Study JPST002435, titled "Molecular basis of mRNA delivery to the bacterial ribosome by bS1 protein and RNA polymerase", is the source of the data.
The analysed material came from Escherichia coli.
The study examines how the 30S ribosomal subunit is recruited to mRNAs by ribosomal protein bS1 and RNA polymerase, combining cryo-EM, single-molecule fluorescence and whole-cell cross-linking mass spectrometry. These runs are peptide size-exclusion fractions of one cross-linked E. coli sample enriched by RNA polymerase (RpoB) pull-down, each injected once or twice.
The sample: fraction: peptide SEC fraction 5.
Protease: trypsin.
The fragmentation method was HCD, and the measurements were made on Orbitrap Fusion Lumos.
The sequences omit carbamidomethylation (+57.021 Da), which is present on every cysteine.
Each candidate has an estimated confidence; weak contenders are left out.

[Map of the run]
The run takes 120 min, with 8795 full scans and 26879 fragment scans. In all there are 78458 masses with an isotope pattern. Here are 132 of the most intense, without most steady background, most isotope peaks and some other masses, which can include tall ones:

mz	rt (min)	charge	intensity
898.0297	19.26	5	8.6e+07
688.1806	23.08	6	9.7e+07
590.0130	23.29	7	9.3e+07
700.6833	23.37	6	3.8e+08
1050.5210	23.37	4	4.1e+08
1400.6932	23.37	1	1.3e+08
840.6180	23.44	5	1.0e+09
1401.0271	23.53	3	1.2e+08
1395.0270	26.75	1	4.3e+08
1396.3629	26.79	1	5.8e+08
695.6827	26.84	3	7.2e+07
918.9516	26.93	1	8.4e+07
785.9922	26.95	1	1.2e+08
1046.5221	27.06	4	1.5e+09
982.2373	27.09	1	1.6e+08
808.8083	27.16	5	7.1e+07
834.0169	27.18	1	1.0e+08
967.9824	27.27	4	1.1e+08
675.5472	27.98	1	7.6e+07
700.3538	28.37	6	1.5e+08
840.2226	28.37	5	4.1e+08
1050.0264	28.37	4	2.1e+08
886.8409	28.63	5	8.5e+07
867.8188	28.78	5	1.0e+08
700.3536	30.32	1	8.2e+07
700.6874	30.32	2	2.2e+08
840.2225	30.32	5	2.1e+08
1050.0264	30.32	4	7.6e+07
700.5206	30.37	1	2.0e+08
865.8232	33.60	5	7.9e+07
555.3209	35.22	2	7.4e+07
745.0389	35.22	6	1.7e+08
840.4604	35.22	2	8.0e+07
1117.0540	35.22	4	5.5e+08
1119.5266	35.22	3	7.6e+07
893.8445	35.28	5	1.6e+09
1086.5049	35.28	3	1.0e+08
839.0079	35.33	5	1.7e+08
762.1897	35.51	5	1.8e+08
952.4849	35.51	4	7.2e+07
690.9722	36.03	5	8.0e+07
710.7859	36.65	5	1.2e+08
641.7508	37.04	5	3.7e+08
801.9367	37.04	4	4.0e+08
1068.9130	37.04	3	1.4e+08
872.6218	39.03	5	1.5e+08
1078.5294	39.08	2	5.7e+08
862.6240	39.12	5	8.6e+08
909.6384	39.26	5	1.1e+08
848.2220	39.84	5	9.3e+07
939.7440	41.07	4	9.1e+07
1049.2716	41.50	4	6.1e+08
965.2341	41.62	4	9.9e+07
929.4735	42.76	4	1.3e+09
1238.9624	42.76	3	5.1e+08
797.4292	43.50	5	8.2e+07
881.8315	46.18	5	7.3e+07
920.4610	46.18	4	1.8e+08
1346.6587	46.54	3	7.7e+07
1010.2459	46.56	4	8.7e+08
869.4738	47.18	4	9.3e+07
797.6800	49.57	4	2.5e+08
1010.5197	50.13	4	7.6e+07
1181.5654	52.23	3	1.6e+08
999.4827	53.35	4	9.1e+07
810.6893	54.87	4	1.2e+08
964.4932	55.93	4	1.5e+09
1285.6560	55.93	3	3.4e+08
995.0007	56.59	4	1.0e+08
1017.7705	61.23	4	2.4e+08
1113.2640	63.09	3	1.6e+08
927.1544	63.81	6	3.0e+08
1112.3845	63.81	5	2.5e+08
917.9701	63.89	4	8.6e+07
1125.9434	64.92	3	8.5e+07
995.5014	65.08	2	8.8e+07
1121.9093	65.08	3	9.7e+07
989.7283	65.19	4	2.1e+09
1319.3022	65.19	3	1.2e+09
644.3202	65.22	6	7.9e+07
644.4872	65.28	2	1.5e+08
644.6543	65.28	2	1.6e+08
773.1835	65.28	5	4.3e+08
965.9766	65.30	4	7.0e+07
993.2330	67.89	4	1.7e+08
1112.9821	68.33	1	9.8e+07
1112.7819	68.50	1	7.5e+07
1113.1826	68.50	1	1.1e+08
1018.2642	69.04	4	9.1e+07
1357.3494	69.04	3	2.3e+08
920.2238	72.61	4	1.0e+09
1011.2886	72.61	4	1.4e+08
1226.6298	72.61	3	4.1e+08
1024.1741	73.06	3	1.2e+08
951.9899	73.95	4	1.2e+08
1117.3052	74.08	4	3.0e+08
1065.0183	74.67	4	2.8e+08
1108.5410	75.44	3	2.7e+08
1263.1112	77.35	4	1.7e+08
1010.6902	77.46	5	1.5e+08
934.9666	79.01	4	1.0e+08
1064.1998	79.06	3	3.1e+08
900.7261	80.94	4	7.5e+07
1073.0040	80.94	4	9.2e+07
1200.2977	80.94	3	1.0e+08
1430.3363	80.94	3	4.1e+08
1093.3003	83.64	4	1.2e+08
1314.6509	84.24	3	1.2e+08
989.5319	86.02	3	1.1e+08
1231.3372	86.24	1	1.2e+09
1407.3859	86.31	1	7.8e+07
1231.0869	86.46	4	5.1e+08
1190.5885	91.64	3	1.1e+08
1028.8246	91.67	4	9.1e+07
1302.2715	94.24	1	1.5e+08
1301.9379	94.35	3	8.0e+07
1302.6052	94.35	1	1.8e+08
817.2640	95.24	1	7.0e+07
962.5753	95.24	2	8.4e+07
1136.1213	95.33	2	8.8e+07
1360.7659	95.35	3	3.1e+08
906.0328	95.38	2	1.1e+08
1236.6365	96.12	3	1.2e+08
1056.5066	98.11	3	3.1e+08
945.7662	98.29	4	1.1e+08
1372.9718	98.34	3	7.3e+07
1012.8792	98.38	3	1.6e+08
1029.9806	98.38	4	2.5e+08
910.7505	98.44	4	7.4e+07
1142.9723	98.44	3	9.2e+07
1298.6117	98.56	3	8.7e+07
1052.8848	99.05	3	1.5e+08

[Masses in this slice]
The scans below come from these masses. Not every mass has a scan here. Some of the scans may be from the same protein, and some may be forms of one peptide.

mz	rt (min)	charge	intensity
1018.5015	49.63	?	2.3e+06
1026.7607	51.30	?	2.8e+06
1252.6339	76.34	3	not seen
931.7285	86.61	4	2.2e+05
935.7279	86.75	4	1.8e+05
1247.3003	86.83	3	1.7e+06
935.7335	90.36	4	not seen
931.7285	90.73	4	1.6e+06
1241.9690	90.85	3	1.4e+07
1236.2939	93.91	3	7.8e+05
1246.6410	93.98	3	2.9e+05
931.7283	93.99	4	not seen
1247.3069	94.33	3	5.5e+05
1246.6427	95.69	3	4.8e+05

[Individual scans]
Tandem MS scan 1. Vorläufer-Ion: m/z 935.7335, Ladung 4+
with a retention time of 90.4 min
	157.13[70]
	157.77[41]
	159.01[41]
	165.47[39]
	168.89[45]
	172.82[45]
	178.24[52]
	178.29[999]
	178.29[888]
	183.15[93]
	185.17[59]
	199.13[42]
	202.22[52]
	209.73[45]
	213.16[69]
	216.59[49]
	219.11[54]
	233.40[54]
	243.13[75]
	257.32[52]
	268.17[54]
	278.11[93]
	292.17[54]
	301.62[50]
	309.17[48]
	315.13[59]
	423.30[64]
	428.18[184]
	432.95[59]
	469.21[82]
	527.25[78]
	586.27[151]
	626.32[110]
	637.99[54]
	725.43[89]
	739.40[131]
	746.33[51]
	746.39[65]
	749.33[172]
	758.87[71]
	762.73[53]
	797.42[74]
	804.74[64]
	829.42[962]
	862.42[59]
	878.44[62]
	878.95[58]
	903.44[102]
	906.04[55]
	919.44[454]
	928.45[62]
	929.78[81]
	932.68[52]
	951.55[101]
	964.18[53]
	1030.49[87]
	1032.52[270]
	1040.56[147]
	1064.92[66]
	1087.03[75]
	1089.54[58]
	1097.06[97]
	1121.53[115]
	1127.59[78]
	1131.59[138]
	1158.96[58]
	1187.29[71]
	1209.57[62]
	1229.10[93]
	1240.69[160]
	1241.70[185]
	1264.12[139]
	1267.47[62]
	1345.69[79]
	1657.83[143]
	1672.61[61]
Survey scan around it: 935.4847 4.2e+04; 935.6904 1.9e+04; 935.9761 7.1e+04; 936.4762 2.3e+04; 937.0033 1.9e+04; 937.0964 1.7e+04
Peak identities: {"y(4)": 586.27, "y(5) +Y": 749.33, "y(6) +L": 862.42, "y(7) +G": 919.44, "y(8) +L": 1032.52, "y(9) +V": 1131.59, "y(11) +DV": 1345.69, "y(14) +PSQ": 1657.83, "y(14)^2": 829.42, "y(15)^2 +V": 878.95, "y(18)^2 +PII": 1040.56, "y(14)-CH4SO^2": 797.42, "b(3)-CH4SO": 268.17, "a(2)": 157.13, "int(PIIV)": 423.30, "int(PSQD)": 428.18, "int(PANGE)": 469.21, "int(PSQDV)": 527.25, "int(PSQDVV)": 626.32}
Match: ALM(+15.99)MSTNNILSPANGEPIIVPSQDVVLGLYYM(+15.99)TR
Assignment confidence: tentative, 45%
Could also be: ALMM(+15.99)STNNILSPANGEPIIVPSQDVVLGLYYM(+15.99)TR, tentative, 45%
Protein: DNA-directed RNA polymerase subunit beta' (rpoC, P0A8T8)

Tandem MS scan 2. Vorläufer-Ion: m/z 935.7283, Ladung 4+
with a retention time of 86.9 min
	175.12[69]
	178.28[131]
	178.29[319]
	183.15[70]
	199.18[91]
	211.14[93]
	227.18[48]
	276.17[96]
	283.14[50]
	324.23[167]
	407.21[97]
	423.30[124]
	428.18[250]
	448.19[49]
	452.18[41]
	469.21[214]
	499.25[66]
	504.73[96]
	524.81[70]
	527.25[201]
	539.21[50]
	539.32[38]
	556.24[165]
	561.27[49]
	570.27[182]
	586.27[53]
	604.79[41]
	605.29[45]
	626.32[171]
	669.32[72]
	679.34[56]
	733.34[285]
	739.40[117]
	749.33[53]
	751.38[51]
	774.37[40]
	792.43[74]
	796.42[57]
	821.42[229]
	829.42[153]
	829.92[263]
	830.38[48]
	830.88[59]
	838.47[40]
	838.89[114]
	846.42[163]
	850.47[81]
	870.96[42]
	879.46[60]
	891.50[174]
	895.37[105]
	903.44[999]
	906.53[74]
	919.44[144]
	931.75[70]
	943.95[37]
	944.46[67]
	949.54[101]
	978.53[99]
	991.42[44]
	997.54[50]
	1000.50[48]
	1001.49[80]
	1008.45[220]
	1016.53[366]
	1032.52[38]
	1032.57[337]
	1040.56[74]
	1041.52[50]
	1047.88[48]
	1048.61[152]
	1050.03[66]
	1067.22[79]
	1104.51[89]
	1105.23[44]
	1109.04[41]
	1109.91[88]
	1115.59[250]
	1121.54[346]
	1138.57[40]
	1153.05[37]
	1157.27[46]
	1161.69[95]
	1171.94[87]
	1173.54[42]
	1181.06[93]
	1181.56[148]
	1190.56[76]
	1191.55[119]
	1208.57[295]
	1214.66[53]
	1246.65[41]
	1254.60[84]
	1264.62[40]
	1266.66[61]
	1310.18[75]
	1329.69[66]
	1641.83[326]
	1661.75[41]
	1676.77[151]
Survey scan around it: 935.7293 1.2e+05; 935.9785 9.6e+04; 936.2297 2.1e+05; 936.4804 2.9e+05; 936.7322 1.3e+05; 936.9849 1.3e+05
Peak identities: {"y(1) +R": 175.12, "y(2) +T": 276.17, "y(3) +M": 407.21, "y(4) +Y": 570.27, "y(5) +Y": 733.34, "y(6) +L": 846.42, "y(7) +G": 903.44, "y(8) +L": 1016.53, "y(9) +V": 1115.59, "y(10) +V": 1214.66, "y(11) +D": 1329.69, "y(14) +PSQ": 1641.83, "y(14)^2": 821.42, "y(15)^2 +V": 870.96, "y(18)^2 +PII": 1032.57, "y(23)^2": 1266.66, "y(24)^2 +S": 1310.18, "b(8)": 895.37, "b(9) +I": 1008.45, "b(10) +L": 1121.54, "b(11) +S": 1208.57, "b(16)": 1676.77, "b(9)-CH4SO": 944.46, "b(9)-NH3": 991.42, "b(10)-NH3": 1104.51, "b(11)-H2O": 1190.56, "b(11)-NH3": 1191.55, "int(PI-CO)": 183.15, "int(IL-CO)": 199.18, "int(PI)": 211.14, "int(IL)": 227.18, "int(PAN)": 283.14, "int(PII)": 324.23, "int(PIIV)": 423.30, "int(PSQD)": 428.18, "int(PANGE)": 469.21, "int(PSQDV)": 527.25, "int(PSQDVV)": 626.32}
Match: ALM(+15.99)M(+15.99)STNNILSPANGEPIIVPSQDVVLGLYYMTR
Assignment confidence: confident, 99%
Protein: DNA-directed RNA polymerase subunit beta' (rpoC, P0A8T8)

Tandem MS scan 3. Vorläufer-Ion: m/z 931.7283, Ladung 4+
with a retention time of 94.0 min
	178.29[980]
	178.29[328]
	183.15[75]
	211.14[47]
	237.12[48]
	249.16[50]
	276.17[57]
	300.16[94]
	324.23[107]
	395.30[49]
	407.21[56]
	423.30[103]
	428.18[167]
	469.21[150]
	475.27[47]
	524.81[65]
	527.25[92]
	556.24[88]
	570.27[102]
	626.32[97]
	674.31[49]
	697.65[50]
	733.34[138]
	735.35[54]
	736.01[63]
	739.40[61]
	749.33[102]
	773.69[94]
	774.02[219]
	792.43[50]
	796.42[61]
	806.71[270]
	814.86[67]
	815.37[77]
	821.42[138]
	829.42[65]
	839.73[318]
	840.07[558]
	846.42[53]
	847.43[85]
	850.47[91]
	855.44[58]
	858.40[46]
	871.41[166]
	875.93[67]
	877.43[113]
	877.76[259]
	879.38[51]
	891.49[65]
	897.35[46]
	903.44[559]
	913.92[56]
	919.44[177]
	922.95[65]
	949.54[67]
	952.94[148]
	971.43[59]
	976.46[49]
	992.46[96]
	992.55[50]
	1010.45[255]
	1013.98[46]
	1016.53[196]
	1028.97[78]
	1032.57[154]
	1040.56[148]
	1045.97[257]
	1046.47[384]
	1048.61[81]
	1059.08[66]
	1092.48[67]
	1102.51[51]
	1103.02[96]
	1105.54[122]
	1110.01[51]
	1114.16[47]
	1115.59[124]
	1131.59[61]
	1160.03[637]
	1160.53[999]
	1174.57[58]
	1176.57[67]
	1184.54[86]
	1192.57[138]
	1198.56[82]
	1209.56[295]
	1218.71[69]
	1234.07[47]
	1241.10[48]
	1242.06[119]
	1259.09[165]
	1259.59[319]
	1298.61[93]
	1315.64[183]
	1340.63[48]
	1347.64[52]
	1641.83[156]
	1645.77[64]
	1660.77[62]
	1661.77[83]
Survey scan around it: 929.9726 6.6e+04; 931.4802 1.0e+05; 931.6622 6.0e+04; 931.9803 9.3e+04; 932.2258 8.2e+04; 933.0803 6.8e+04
Peak identities: {"y(2) +TR": 276.17, "y(3) +M": 407.21, "y(4) +Y": 570.27, "y(5) +Y": 733.34, "y(6) +L": 846.42, "y(7) +G": 903.44, "y(8) +L": 1016.53, "y(9) +V": 1115.59, "y(14)": 1641.83, "y(14)^2": 821.42, "y(18)^2": 1032.57, "b(8)": 879.38, "b(9) +I": 992.46, "b(10) +L": 1105.54, "b(11) +S": 1192.57, "b(16)": 1660.77, "b(11)-H2O": 1174.57, "b(16)+i": 1661.77}
Match: ALMM(+15.99)STNNILSPANGEPIIVPSQDVVLGLYYMTR
Assignment confidence: tentative, 45%
Could also be: ALM(+15.99)MSTNNILSPANGEPIIVPSQDVVLGLYYMTR, tentative, 45%
Protein: DNA-directed RNA polymerase subunit beta' (rpoC, P0A8T8)

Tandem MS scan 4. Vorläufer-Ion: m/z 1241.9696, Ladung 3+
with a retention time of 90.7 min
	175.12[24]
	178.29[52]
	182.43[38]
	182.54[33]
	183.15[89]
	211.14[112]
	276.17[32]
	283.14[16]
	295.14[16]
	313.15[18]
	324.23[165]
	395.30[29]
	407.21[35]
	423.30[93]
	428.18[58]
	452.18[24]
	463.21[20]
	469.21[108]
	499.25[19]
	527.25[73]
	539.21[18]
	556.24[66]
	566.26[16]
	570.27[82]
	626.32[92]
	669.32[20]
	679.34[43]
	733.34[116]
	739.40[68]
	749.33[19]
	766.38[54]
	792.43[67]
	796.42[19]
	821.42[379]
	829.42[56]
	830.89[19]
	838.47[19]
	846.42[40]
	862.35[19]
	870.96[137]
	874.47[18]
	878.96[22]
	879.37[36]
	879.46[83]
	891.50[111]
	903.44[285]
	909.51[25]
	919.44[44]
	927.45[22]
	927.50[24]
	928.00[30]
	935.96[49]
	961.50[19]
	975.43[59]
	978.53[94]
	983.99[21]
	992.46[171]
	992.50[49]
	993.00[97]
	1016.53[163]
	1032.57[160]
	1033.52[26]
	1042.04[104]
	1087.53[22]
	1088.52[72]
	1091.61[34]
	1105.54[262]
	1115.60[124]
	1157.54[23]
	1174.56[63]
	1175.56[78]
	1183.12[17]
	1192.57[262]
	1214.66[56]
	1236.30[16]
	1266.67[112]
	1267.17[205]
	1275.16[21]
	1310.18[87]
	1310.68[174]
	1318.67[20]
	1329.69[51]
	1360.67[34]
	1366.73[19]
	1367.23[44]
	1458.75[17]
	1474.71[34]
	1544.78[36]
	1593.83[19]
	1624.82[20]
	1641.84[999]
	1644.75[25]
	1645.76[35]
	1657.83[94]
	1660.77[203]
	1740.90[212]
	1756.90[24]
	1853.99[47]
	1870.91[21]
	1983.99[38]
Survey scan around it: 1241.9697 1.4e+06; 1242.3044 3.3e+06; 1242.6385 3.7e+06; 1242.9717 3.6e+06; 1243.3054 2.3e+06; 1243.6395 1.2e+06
Relative to scan 2, this peptide measures about 16.00 Da lighter. Shared peaks include scan 2's y(10), y(11), y(14), y(14)^2, y(15)^2, y(18)^2, y(23)^2 and y(24)^2. Shifted by that mass: scan 2's b(8) to 879.37, b(9) to 992.46, b(10) to 1105.54, b(11) to 1192.57, b(16) to 1660.77.
Peak identities: {"y(1) +R": 175.12, "y(2) +T": 276.17, "y(3) +M": 407.21, "y(4) +Y": 570.27, "y(5) +Y": 733.34, "y(6) +L": 846.42, "y(7) +G": 903.44, "y(8) +L": 1016.53, "y(9) +V": 1115.60, "y(10) +V": 1214.66, "y(11) +D": 1329.69, "y(13) +SQ": 1544.78, "y(14) +P": 1641.84, "y(14)^2": 821.42, "y(15) +V": 1740.90, "y(15)^2": 870.96, "y(16) +I": 1853.99, "y(16)^2": 927.50, "y(18)^2 +PI": 1032.57, "y(23)^2": 1266.67, "y(24)^2 +S": 1310.18, "y(25)^2 +L": 1366.73, "b(4)": 463.21, "b(8)": 879.37, "b(9) +I": 992.46, "b(10) +L": 1105.54, "b(11) +S": 1192.57, "b(13) +PA": 1360.67, "b(14) +N": 1474.71, "b(16) +GE": 1660.77, "b(18) +PI": 1870.91, "b(19) +I": 1983.99, "y(14)-NH3": 1624.82, "b(8)-NH3": 862.35, "b(9)-NH3": 975.43, "b(10)-H2O": 1087.53, "b(10)-NH3": 1088.52, "b(11)-H2O": 1174.56, "b(11)-NH3": 1175.56, "parent-NH3^3": 1236.30, "int(PI-CO)": 183.15, "int(PI)": 211.14, "int(PAN)": 283.14, "int(PSQ-H2O)": 295.14, "int(PSQ)": 313.15, "int(PII)": 324.23, "int(PIIV)": 423.30, "int(PSQD)": 428.18, "int(PANGE)": 469.21, "int(PSQDV)": 527.25, "int(PANGEP)": 566.26, "int(PSQDVV)": 626.32, "y(16)^2+i": 928.00, "y(23)^2+i": 1267.17, "y(24)^2+i": 1310.68, "y(25)^2+i": 1367.23}
Match: ALMM(+15.99)STNNILSPANGEPIIVPSQDVVLGLYYMTR
Assignment confidence: tentative, 60%
Could also be: ALM(+15.99)MSTNNILSPANGEPIIVPSQDVVLGLYYMTR, tentative, 40%
Protein: DNA-directed RNA polymerase subunit beta' (rpoC, P0A8T8)

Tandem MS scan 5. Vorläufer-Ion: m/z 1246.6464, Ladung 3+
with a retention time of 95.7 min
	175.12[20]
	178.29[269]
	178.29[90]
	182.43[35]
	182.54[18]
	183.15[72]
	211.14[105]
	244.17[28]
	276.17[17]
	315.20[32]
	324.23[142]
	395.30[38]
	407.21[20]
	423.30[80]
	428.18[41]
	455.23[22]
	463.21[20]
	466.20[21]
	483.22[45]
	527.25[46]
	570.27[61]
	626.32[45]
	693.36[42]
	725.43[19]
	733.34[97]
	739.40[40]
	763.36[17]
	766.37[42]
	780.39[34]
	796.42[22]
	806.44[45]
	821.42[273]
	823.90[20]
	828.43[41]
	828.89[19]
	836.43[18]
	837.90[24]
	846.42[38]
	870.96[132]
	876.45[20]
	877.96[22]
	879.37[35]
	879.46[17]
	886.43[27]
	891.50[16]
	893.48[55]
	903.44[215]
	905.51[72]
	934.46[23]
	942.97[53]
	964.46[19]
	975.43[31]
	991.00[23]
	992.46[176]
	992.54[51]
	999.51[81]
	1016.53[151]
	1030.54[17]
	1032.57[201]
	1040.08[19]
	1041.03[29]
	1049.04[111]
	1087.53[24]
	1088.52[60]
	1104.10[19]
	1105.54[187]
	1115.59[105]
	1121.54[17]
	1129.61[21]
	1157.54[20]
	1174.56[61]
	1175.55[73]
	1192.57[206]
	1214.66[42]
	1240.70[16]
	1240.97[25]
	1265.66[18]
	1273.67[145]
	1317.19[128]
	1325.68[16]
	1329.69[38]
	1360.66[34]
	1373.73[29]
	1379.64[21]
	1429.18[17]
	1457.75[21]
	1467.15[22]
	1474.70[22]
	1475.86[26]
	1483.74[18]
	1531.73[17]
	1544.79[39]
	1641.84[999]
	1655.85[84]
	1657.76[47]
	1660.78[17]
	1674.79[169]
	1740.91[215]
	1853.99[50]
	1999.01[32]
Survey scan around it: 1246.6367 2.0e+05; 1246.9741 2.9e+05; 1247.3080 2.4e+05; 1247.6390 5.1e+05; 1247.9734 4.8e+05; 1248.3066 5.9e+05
Against scan 2, this peptide measures about 1.97 Da lighter. Recurring here: scan 2's y(8), y(9), y(10), y(11), y(14), y(14)^2, y(15)^2 and y(18)^2. Moved by the same mass: scan 2's b(16) to 1674.79.
Peak identities: {"y(1) +R": 175.12, "y(2) +T": 276.17, "y(3) +M": 407.21, "y(4) +Y": 570.27, "y(5) +Y": 733.34, "y(6) +L": 846.42, "y(7) +G": 903.44, "y(8) +L": 1016.53, "y(9) +V": 1115.59, "y(10) +V": 1214.66, "y(11) +D": 1329.69, "y(12) +Q": 1457.75, "y(13) +S": 1544.79, "y(14) +P": 1641.84, "y(14)^2": 821.42, "y(15) +V": 1740.91, "y(15)^2": 870.96, "y(16) +I": 1853.99, "y(18)^2 +PI": 1032.57, "y(19)^2 +E(+14.02)": 1104.10, "y(23)^2": 1273.67, "y(24)^2 +S": 1317.19, "y(25)^2 +L": 1373.73, "b(4)": 463.21, "b(8)": 879.37, "b(9) +I": 992.46, "b(10) +L": 1105.54, "b(11) +S": 1192.57, "b(13) +PA": 1360.66, "b(14) +N": 1474.70, "b(15) +G": 1531.73, "b(16) +E(+14.02)": 1674.79, "y(8)-NH3": 999.51, "b(9)-NH3": 975.43, "b(10)-H2O": 1087.53, "b(10)-NH3": 1088.52, "b(11)-H2O": 1174.56, "b(11)-NH3": 1175.55, "b(16)-NH3": 1657.76, "a(9)": 964.46, "parent-NH3^3": 1240.97, "int(PI-CO)": 183.15, "int(PI)": 211.14, "int(PII)": 324.23, "int(PIIV)": 423.30, "int(PSQD)": 428.18, "int(PANGE(+14.02))": 483.22, "int(PSQDV)": 527.25, "int(PSQDVV)": 626.32}
Match: ALMM(+15.99)STNNILSPANGE(+14.02)PIIVPSQDVVLGLYYMTR
Assignment confidence: tentative, 50%
Could also be: ALM(+15.99)MSTNNILSPANGE(+14.02)PIIVPSQDVVLGLYYMTR, tentative, 40%
Protein: DNA-directed RNA polymerase subunit beta' (rpoC, P0A8T8)

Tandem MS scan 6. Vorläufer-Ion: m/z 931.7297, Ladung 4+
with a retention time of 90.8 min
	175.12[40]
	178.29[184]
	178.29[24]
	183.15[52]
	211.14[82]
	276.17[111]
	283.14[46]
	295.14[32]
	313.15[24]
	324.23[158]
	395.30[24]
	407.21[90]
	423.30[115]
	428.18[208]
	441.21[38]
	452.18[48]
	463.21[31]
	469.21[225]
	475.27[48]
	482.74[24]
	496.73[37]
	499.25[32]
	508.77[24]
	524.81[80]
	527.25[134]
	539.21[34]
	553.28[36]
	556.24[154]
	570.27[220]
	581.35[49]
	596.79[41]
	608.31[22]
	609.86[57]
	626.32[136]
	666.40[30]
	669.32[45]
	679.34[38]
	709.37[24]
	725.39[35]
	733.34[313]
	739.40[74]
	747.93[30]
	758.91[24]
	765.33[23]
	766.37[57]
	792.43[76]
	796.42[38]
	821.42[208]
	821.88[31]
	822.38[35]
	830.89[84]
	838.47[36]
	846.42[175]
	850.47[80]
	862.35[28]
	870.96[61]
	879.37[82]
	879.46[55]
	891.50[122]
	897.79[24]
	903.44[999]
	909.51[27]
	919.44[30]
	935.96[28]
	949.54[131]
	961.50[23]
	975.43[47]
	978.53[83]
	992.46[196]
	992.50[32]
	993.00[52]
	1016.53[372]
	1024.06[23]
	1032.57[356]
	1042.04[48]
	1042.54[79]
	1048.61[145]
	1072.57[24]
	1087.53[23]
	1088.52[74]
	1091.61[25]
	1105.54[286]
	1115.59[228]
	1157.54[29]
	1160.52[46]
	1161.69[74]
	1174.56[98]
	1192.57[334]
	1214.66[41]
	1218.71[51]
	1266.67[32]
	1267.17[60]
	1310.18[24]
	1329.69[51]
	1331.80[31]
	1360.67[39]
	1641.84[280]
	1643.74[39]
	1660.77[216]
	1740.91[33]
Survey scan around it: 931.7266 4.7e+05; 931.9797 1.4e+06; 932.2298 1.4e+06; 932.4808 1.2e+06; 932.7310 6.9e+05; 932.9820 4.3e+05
Relative to scan 2, the neutral mass is about 15.99 Da lighter. The peaks in common include scan 2's y(10), y(11), y(14), y(14)^2, y(15)^2, y(18)^2, y(23)^2 and y(24)^2. Shifted by that mass: that scan's b(8) to 879.37, b(9) to 992.46, b(10) to 1105.54, b(11) to 1192.57, b(16) to 1660.77.
Peak identities: {"y(1) +R": 175.12, "y(2) +T": 276.17, "y(3) +M": 407.21, "y(4) +Y": 570.27, "y(5) +Y": 733.34, "y(6) +L": 846.42, "y(7) +G": 903.44, "y(8) +L": 1016.53, "y(8)^2": 508.77, "y(9) +V": 1115.59, "y(10) +V": 1214.66, "y(11) +D": 1329.69, "y(14) +PSQ": 1641.84, "y(14)^2": 821.42, "y(15) +V": 1740.91, "y(15)^2": 870.96, "y(18)^2 +PII": 1032.57, "y(23)^2": 1266.67, "y(24)^2 +S": 1310.18, "b(4)": 463.21, "b(7) +STN": 765.33, "b(8) +N": 879.37, "b(9) +I": 992.46, "b(10) +L": 1105.54, "b(11) +S": 1192.57, "b(13) +PA": 1360.67, "b(16) +NGE": 1660.77, "b(8)-NH3": 862.35, "b(9)-NH3": 975.43, "b(10)-H2O": 1087.53, "b(10)-NH3": 1088.52, "b(11)-H2O": 1174.56, "b(16)-NH3": 1643.74, "int(PI-CO)": 183.15, "int(PI)": 211.14, "int(PAN)": 283.14, "int(PSQ-H2O)": 295.14, "int(PSQ)": 313.15, "int(PII)": 324.23, "int(PIIV)": 423.30, "int(PSQD)": 428.18, "int(PANGE)": 469.21, "int(PSQDV)": 527.25, "int(PSQDVV)": 626.32, "y(23)^2+i": 1267.17}
Match: ALMM(+15.99)STNNILSPANGEPIIVPSQDVVLGLYYMTR
Assignment confidence: tentative, 55%
Could also be: ALM(+15.99)MSTNNILSPANGEPIIVPSQDVVLGLYYMTR, tentative, 45%
Protein: DNA-directed RNA polymerase subunit beta' (rpoC, P0A8T8)

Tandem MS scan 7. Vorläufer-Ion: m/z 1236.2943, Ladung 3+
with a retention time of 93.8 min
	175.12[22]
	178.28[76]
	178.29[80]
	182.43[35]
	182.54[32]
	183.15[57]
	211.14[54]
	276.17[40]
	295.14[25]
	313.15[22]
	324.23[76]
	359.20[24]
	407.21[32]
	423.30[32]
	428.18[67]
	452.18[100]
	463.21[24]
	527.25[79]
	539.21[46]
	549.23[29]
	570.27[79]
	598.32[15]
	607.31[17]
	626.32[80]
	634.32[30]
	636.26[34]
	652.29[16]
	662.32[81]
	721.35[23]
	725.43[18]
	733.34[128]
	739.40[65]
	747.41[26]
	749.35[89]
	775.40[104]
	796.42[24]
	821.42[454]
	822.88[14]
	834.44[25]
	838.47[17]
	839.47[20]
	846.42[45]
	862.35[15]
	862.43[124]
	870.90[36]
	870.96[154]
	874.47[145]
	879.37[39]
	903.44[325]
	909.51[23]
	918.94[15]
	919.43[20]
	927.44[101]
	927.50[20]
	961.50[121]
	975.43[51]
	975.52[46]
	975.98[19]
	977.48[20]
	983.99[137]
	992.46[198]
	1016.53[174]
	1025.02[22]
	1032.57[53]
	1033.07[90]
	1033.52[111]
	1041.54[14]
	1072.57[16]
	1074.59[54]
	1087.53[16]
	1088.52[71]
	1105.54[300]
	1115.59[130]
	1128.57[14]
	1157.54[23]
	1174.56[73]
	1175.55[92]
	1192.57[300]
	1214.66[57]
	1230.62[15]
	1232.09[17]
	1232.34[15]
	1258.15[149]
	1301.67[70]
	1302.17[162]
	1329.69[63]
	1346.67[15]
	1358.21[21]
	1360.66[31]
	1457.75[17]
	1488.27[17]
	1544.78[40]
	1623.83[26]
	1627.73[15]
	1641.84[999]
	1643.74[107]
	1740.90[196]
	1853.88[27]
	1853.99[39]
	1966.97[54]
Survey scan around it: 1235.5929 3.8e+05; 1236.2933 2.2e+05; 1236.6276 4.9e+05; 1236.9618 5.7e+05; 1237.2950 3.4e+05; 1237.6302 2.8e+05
Peak identities: {"y(1) +R": 175.12, "y(2) +T": 276.17, "y(3) +M": 407.21, "y(4) +Y": 570.27, "y(5) +Y": 733.34, "y(6) +L": 846.42, "y(7) +G": 903.44, "y(8) +L": 1016.53, "y(9) +V": 1115.59, "y(10) +V": 1214.66, "y(11) +D": 1329.69, "y(12) +Q": 1457.75, "y(13) +S": 1544.78, "y(14) +P": 1641.84, "y(14)^2": 821.42, "y(15) +V": 1740.90, "y(15)^2": 870.96, "y(16) +I": 1853.99, "y(16)^2": 927.50, "y(18)^2 +PI": 1032.57, "y(23)^2": 1258.15, "y(24)^2 +S": 1301.67, "y(25)^2 +L": 1358.21, "b(4)": 463.21, "b(8)": 879.37, "b(9) +I": 992.46, "b(10) +L": 1105.54, "b(11) +S": 1192.57, "b(13) +PA": 1360.66, "b(16) +N(-17.03)GE": 1643.74, "b(18) +PI": 1853.88, "b(19) +I": 1966.97, "y(14)-H2O": 1623.83, "y(17)-NH3^2": 975.52, "b(8)-NH3": 862.35, "b(9)-NH3": 975.43, "b(10)-CH4SO": 1041.54, "b(10)-H2O": 1087.53, "b(10)-NH3": 1088.52, "b(11)-CH4SO": 1128.57, "b(11)-H2O": 1174.56, "b(11)-NH3": 1175.55, "parent-NH3^3": 1230.62, "int(PI-CO)": 183.15, "int(PI)": 211.14, "int(PSQ-H2O)": 295.14, "int(PSQ)": 313.15, "int(PII)": 324.23, "int(PIIV)": 423.30, "int(PSQD)": 428.18, "int(PAN(-17.03)GE)": 452.18, "int(PSQDV)": 527.25, "int(PAN(-17.03)GEP)": 549.23, "int(PSQDVV)": 626.32, "y(18)^2+i": 1033.07, "y(24)^2+i": 1302.17}
Match: ALMM(+15.99)STNNILSPAN(-17.03)GEPIIVPSQDVVLGLYYMTR
Assignment confidence: tentative, 45%
Could also be: ALM(+15.99)MSTNNILSPAN(-17.03)GEPIIVPSQDVVLGLYYMTR, doubtful, 30%
Protein: DNA-directed RNA polymerase subunit beta' (rpoC, P0A8T8), if the peptide is right

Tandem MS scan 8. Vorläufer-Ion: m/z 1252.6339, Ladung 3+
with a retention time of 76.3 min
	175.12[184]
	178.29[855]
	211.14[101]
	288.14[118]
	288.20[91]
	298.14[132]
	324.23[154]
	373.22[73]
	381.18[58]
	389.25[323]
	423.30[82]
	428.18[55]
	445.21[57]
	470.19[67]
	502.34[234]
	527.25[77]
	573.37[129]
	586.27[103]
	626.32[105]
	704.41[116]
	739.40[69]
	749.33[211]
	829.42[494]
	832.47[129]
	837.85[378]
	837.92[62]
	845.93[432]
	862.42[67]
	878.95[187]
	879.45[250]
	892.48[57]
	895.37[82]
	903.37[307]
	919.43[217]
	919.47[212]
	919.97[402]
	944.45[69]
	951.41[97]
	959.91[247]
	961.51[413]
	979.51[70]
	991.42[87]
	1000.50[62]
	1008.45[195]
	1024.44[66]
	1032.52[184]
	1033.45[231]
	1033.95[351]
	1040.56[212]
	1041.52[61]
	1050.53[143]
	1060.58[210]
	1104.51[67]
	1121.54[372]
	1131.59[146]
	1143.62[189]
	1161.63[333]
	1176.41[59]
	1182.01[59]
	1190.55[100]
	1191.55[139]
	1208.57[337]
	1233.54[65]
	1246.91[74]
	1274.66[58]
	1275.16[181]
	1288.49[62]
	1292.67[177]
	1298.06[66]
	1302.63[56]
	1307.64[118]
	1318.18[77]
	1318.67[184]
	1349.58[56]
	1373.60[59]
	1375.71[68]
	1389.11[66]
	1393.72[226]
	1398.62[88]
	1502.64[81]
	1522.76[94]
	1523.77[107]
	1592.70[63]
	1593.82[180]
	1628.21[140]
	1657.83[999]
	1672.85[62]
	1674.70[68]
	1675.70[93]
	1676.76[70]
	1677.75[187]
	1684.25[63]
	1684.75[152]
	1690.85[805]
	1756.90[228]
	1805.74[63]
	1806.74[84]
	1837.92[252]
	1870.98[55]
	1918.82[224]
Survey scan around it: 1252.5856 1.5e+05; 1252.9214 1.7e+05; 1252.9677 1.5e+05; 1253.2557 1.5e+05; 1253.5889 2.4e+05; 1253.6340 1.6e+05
Peak identities: {"y(1) +R": 175.12, "y(4) +YM(+15.99)T": 586.27, "y(5) +Y": 749.33, "y(6) +L": 862.42, "y(7) +G": 919.43, "y(8) +L": 1032.52, "y(9) +V": 1131.59, "y(14)": 1657.83, "y(14)^2": 829.42, "y(15) +V": 1756.90, "y(15)^2": 878.95, "y(18)^2 +PII": 1040.56, "y(23)^2": 1274.66, "y(24)^2 +S": 1318.18, "b(8)": 895.37, "b(9) +I": 1008.45, "b(10) +L": 1121.54, "b(11) +S": 1208.57, "b(16)": 1676.76, "y(14)-CH4SO": 1593.82, "b(9)-NH3": 991.42, "b(10)-NH3": 1104.51, "b(11)-H2O": 1190.55, "b(11)-NH3": 1191.55, "int(PII)": 324.23, "int(PIIV)": 423.30, "int(PSQD)": 428.18, "int(PSQDV)": 527.25, "int(PSQDVV)": 626.32, "y(15)^2+i": 879.45, "y(24)^2+i": 1318.67}
Match: ALMM(+31.99)STNNILSPANGEPIIVPSQDVVLGLYYM(+15.99)TR
Assignment confidence: doubtful, 25%
Could also be: ALM(+31.99)MSTNNILSPANGEPIIVPSQDVVLGLYYM(+15.99)TR, doubtful, 15%
Protein: DNA-directed RNA polymerase subunit beta' (rpoC, P0A8T8), if the peptide is right

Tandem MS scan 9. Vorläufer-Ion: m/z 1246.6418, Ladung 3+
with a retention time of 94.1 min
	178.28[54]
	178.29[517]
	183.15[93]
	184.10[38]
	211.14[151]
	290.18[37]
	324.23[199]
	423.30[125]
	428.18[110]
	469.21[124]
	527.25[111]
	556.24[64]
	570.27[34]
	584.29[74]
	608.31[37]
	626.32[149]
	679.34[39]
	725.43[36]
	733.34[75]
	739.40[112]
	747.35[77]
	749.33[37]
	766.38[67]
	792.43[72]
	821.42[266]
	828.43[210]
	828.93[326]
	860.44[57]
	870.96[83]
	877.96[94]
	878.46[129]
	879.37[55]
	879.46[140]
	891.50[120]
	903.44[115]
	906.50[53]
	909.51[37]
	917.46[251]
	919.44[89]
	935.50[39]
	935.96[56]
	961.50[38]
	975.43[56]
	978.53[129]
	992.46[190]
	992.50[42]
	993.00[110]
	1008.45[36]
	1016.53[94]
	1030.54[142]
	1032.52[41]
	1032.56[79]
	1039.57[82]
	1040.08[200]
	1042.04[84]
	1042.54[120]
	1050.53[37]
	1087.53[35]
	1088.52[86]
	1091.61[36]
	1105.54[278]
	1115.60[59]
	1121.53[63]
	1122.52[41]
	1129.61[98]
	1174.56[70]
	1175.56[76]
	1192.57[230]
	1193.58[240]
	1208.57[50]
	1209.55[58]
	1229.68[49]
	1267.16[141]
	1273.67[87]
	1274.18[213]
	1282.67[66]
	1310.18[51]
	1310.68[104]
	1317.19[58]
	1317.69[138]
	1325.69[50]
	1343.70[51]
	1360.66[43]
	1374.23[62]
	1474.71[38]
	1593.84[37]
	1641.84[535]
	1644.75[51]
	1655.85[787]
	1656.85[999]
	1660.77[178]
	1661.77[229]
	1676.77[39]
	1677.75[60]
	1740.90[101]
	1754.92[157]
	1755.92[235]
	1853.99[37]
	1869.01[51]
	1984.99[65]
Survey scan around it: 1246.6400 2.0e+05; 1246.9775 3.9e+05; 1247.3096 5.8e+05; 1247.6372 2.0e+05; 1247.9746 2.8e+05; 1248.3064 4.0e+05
Peak identities: {"y(2) +TR(+14.02)": 290.18, "y(4) +YM": 584.29, "y(5) +Y": 747.35, "y(6) +L": 860.44, "y(7) +G": 917.46, "y(8) +L": 1030.54, "y(9) +V": 1129.61, "y(11) +DV": 1343.70, "y(14) +PSQ": 1655.85, "y(14)^2": 828.43, "y(15) +V": 1754.92, "y(15)^2": 877.96, "y(18)^2 +PII": 1039.57, "y(23)^2": 1273.67, "y(24)^2 +S": 1317.19, "b(8)": 879.37, "b(9) +I": 992.46, "b(10) +L": 1105.54, "b(11) +S": 1192.57, "b(13) +PA": 1360.66, "b(14) +N": 1474.71, "b(16) +GE": 1660.77, "y(11)-H2O": 1325.69, "b(9)-NH3": 975.43, "b(10)-H2O": 1087.53, "b(10)-NH3": 1088.52, "b(11)-H2O": 1174.56, "b(11)-NH3": 1175.56, "int(PII)": 324.23, "int(PIIV)": 423.30, "int(PSQD)": 428.18, "int(PANGE)": 469.21, "int(PSQDV)": 527.25, "int(PSQDVV)": 626.32, "y(14)^2+i": 828.93, "y(15)^2+i": 878.46, "y(18)^2+i": 1040.08, "b(11)+i": 1193.58, "y(23)^2+i": 1274.18, "y(24)^2+i": 1317.69, "y(14)+i": 1656.85, "b(16)+i": 1661.77, "y(15)+i": 1755.92}
Match: ALMM(+15.99)STNNILSPANGEPIIVPSQDVVLGLYYMTR(+14.02)
Assignment confidence: tentative, 55%
Could also be: ALM(+15.99)MSTNNILSPANGEPIIVPSQDVVLGLYYMTR(+14.02), doubtful, 35%
Protein: DNA-directed RNA polymerase subunit beta' (rpoC, P0A8T8)

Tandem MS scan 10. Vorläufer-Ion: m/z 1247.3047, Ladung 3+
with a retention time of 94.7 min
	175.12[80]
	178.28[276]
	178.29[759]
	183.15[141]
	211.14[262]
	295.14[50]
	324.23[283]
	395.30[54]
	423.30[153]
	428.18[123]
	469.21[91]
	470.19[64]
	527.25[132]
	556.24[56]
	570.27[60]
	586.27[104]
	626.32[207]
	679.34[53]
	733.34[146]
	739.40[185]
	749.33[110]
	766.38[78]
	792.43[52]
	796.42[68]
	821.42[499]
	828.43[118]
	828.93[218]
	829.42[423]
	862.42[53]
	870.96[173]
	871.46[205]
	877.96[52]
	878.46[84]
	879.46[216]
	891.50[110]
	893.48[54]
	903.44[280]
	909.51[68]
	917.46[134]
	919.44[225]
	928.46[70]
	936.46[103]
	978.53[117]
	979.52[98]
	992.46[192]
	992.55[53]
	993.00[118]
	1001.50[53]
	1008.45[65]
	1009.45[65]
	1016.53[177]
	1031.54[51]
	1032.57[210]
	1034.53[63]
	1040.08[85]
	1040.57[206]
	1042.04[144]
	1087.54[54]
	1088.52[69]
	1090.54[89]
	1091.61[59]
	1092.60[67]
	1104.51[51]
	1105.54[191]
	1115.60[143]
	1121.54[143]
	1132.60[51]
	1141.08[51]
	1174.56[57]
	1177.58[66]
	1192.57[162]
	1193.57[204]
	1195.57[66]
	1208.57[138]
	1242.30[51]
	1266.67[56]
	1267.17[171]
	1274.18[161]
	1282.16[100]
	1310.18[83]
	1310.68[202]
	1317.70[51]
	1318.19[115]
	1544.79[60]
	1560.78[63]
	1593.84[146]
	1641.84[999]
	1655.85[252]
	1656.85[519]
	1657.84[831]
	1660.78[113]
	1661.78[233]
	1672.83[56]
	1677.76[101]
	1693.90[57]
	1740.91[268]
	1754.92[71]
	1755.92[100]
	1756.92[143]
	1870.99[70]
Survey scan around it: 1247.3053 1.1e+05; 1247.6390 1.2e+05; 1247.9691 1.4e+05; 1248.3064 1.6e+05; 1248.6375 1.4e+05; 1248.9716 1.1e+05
The same neutral mass as scan 2, in a different charge state, but 8 min later. The peaks in common include that scan's y(8), y(9), y(14), y(14)^2, y(15)^2, y(18)^2, y(23)^2 and y(24)^2.
Peak identities: {"y(1) +R": 175.12, "y(4) +YMT": 570.27, "y(5) +Y": 733.34, "y(7) +GL": 903.44, "y(8) +L": 1016.53, "y(9) +V": 1115.60, "y(13)": 1544.79, "y(14) +P": 1641.84, "y(14)^2": 821.42, "y(15) +V": 1740.91, "y(15)^2": 870.96, "y(18)^2 +PII": 1032.57, "y(23)^2": 1266.67, "y(24)^2 +S": 1310.18, "b(9)": 1008.45, "b(10) +L": 1121.54, "b(11) +S": 1208.57, "b(10)-NH3": 1104.51, "int(PII)": 324.23, "int(PIIV)": 423.30, "int(PSQD)": 428.18, "int(PANGE)": 469.21, "int(PSQDV)": 527.25, "int(PSQDVV)": 626.32, "y(15)^2+i": 871.46, "b(9)+i": 1009.45, "y(24)^2+i": 1310.68}
Match: ALM(+15.99)M(+15.99)STNNILSPANGEPIIVPSQDVVLGLYYMTR
Assignment confidence: fairly confident, 85%
Protein: DNA-directed RNA polymerase subunit beta' (rpoC, P0A8T8)

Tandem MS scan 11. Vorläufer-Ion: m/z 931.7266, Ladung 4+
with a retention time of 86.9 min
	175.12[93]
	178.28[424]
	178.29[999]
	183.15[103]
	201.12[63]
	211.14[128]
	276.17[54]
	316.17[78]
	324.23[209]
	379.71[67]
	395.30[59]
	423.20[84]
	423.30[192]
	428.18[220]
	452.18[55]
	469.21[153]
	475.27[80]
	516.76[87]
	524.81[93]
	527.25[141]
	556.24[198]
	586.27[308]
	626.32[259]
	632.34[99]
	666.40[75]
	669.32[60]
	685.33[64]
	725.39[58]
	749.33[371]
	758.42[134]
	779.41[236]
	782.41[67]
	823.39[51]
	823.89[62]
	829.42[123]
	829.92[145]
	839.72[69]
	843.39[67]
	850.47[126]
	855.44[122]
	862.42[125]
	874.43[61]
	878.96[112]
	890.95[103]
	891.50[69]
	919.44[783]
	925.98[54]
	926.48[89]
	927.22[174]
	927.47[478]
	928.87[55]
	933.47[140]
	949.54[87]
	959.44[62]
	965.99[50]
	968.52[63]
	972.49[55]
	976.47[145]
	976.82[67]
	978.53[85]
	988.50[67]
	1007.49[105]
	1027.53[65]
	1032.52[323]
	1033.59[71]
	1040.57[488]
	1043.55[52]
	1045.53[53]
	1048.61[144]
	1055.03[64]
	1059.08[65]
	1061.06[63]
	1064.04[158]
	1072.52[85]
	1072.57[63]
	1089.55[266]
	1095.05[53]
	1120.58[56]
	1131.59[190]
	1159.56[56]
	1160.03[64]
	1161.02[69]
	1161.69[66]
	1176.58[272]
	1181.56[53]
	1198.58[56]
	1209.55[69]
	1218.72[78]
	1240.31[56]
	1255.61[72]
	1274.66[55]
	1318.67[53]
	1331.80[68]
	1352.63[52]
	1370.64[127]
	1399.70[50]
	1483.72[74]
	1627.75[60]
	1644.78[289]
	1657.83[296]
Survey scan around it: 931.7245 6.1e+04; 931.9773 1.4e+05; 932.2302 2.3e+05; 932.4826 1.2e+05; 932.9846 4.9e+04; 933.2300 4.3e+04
Peak identities: {"y(1) +R": 175.12, "y(2) +T": 276.17, "y(3) +M(+15.99)": 423.20, "y(4) +Y": 586.27, "y(6) +LY": 862.42, "y(7) +G": 919.44, "y(8) +L": 1032.52, "y(8)^2": 516.76, "y(9) +V": 1131.59, "y(14)": 1657.83, "y(14)^2": 829.42, "y(15)^2 +V": 878.96, "y(18)^2 +PII": 1040.57, "y(23)^2": 1274.66, "b(3) +ALM": 316.17, "b(7)": 749.33, "b(9) +NI": 976.47, "b(10) +L": 1089.55, "b(11) +S": 1176.58, "b(16)": 1644.78, "y(5)-CH4SO": 685.33, "y(7)-CH4SO": 855.44, "y(8)-CH4SO": 968.52, "b(9)-NH3": 959.44, "b(10)-NH3": 1072.52, "b(11)-NH3": 1159.56, "b(12)-H2O": 1255.61, "b(16)-NH3": 1627.75, "parent-H2O^4": 927.22, "parent-NH3^4": 927.47, "int(PI-CO)": 183.15, "int(LS)": 201.12, "int(PI)": 211.14, "int(PII)": 324.23, "int(PIIV)": 423.30, "int(PSQD)": 428.18, "int(PANGE)": 469.21, "int(PSQDV)": 527.25, "int(PSQDVV)": 626.32, "y(14)^2+i": 829.92}
Match: ALMMSTNNILSPANGEPIIVPSQDVVLGLYYM(+15.99)TR
Assignment confidence: fairly confident, 90%
Protein: DNA-directed RNA polymerase subunit beta' (rpoC, P0A8T8)

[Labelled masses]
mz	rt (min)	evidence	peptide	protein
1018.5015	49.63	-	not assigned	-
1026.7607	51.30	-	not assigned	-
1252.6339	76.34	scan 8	ALMM(+31.99)STNNILSPANGEPIIVPSQDVVLGLYYM(+15.99)TR (only a guess)	rpoC, if the peptide is right
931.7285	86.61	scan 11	ALMMSTNNILSPANGEPIIVPSQDVVLGLYYM(+15.99)TR	rpoC
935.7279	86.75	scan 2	ALM(+15.99)M(+15.99)STNNILSPANGEPIIVPSQDVVLGLYYMTR	rpoC
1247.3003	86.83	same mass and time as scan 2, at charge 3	ALM(+15.99)M(+15.99)STNNILSPANGEPIIVPSQDVVLGLYYMTR	rpoC
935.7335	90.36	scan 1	ALM(+15.99)MSTNNILSPANGEPIIVPSQDVVLGLYYM(+15.99)TR (site uncertain)	rpoC
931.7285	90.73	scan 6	ALMM(+15.99)STNNILSPANGEPIIVPSQDVVLGLYYMTR (site uncertain)	rpoC
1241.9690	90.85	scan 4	ALMM(+15.99)STNNILSPANGEPIIVPSQDVVLGLYYMTR (site uncertain)	rpoC
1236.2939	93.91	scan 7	ALMM(+15.99)STNNILSPAN(-17.03)GEPIIVPSQDVVLGLYYMTR (only a guess)	rpoC, if the peptide is right
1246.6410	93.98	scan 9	ALMM(+15.99)STNNILSPANGEPIIVPSQDVVLGLYYMTR(+14.02) (site uncertain)	rpoC
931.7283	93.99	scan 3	ALMM(+15.99)STNNILSPANGEPIIVPSQDVVLGLYYMTR (site uncertain)	rpoC
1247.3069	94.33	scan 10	ALM(+15.99)M(+15.99)STNNILSPANGEPIIVPSQDVVLGLYYMTR	rpoC
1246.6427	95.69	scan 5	ALMM(+15.99)STNNILSPANGE(+14.02)PIIVPSQDVVLGLYYMTR (site uncertain)	rpoC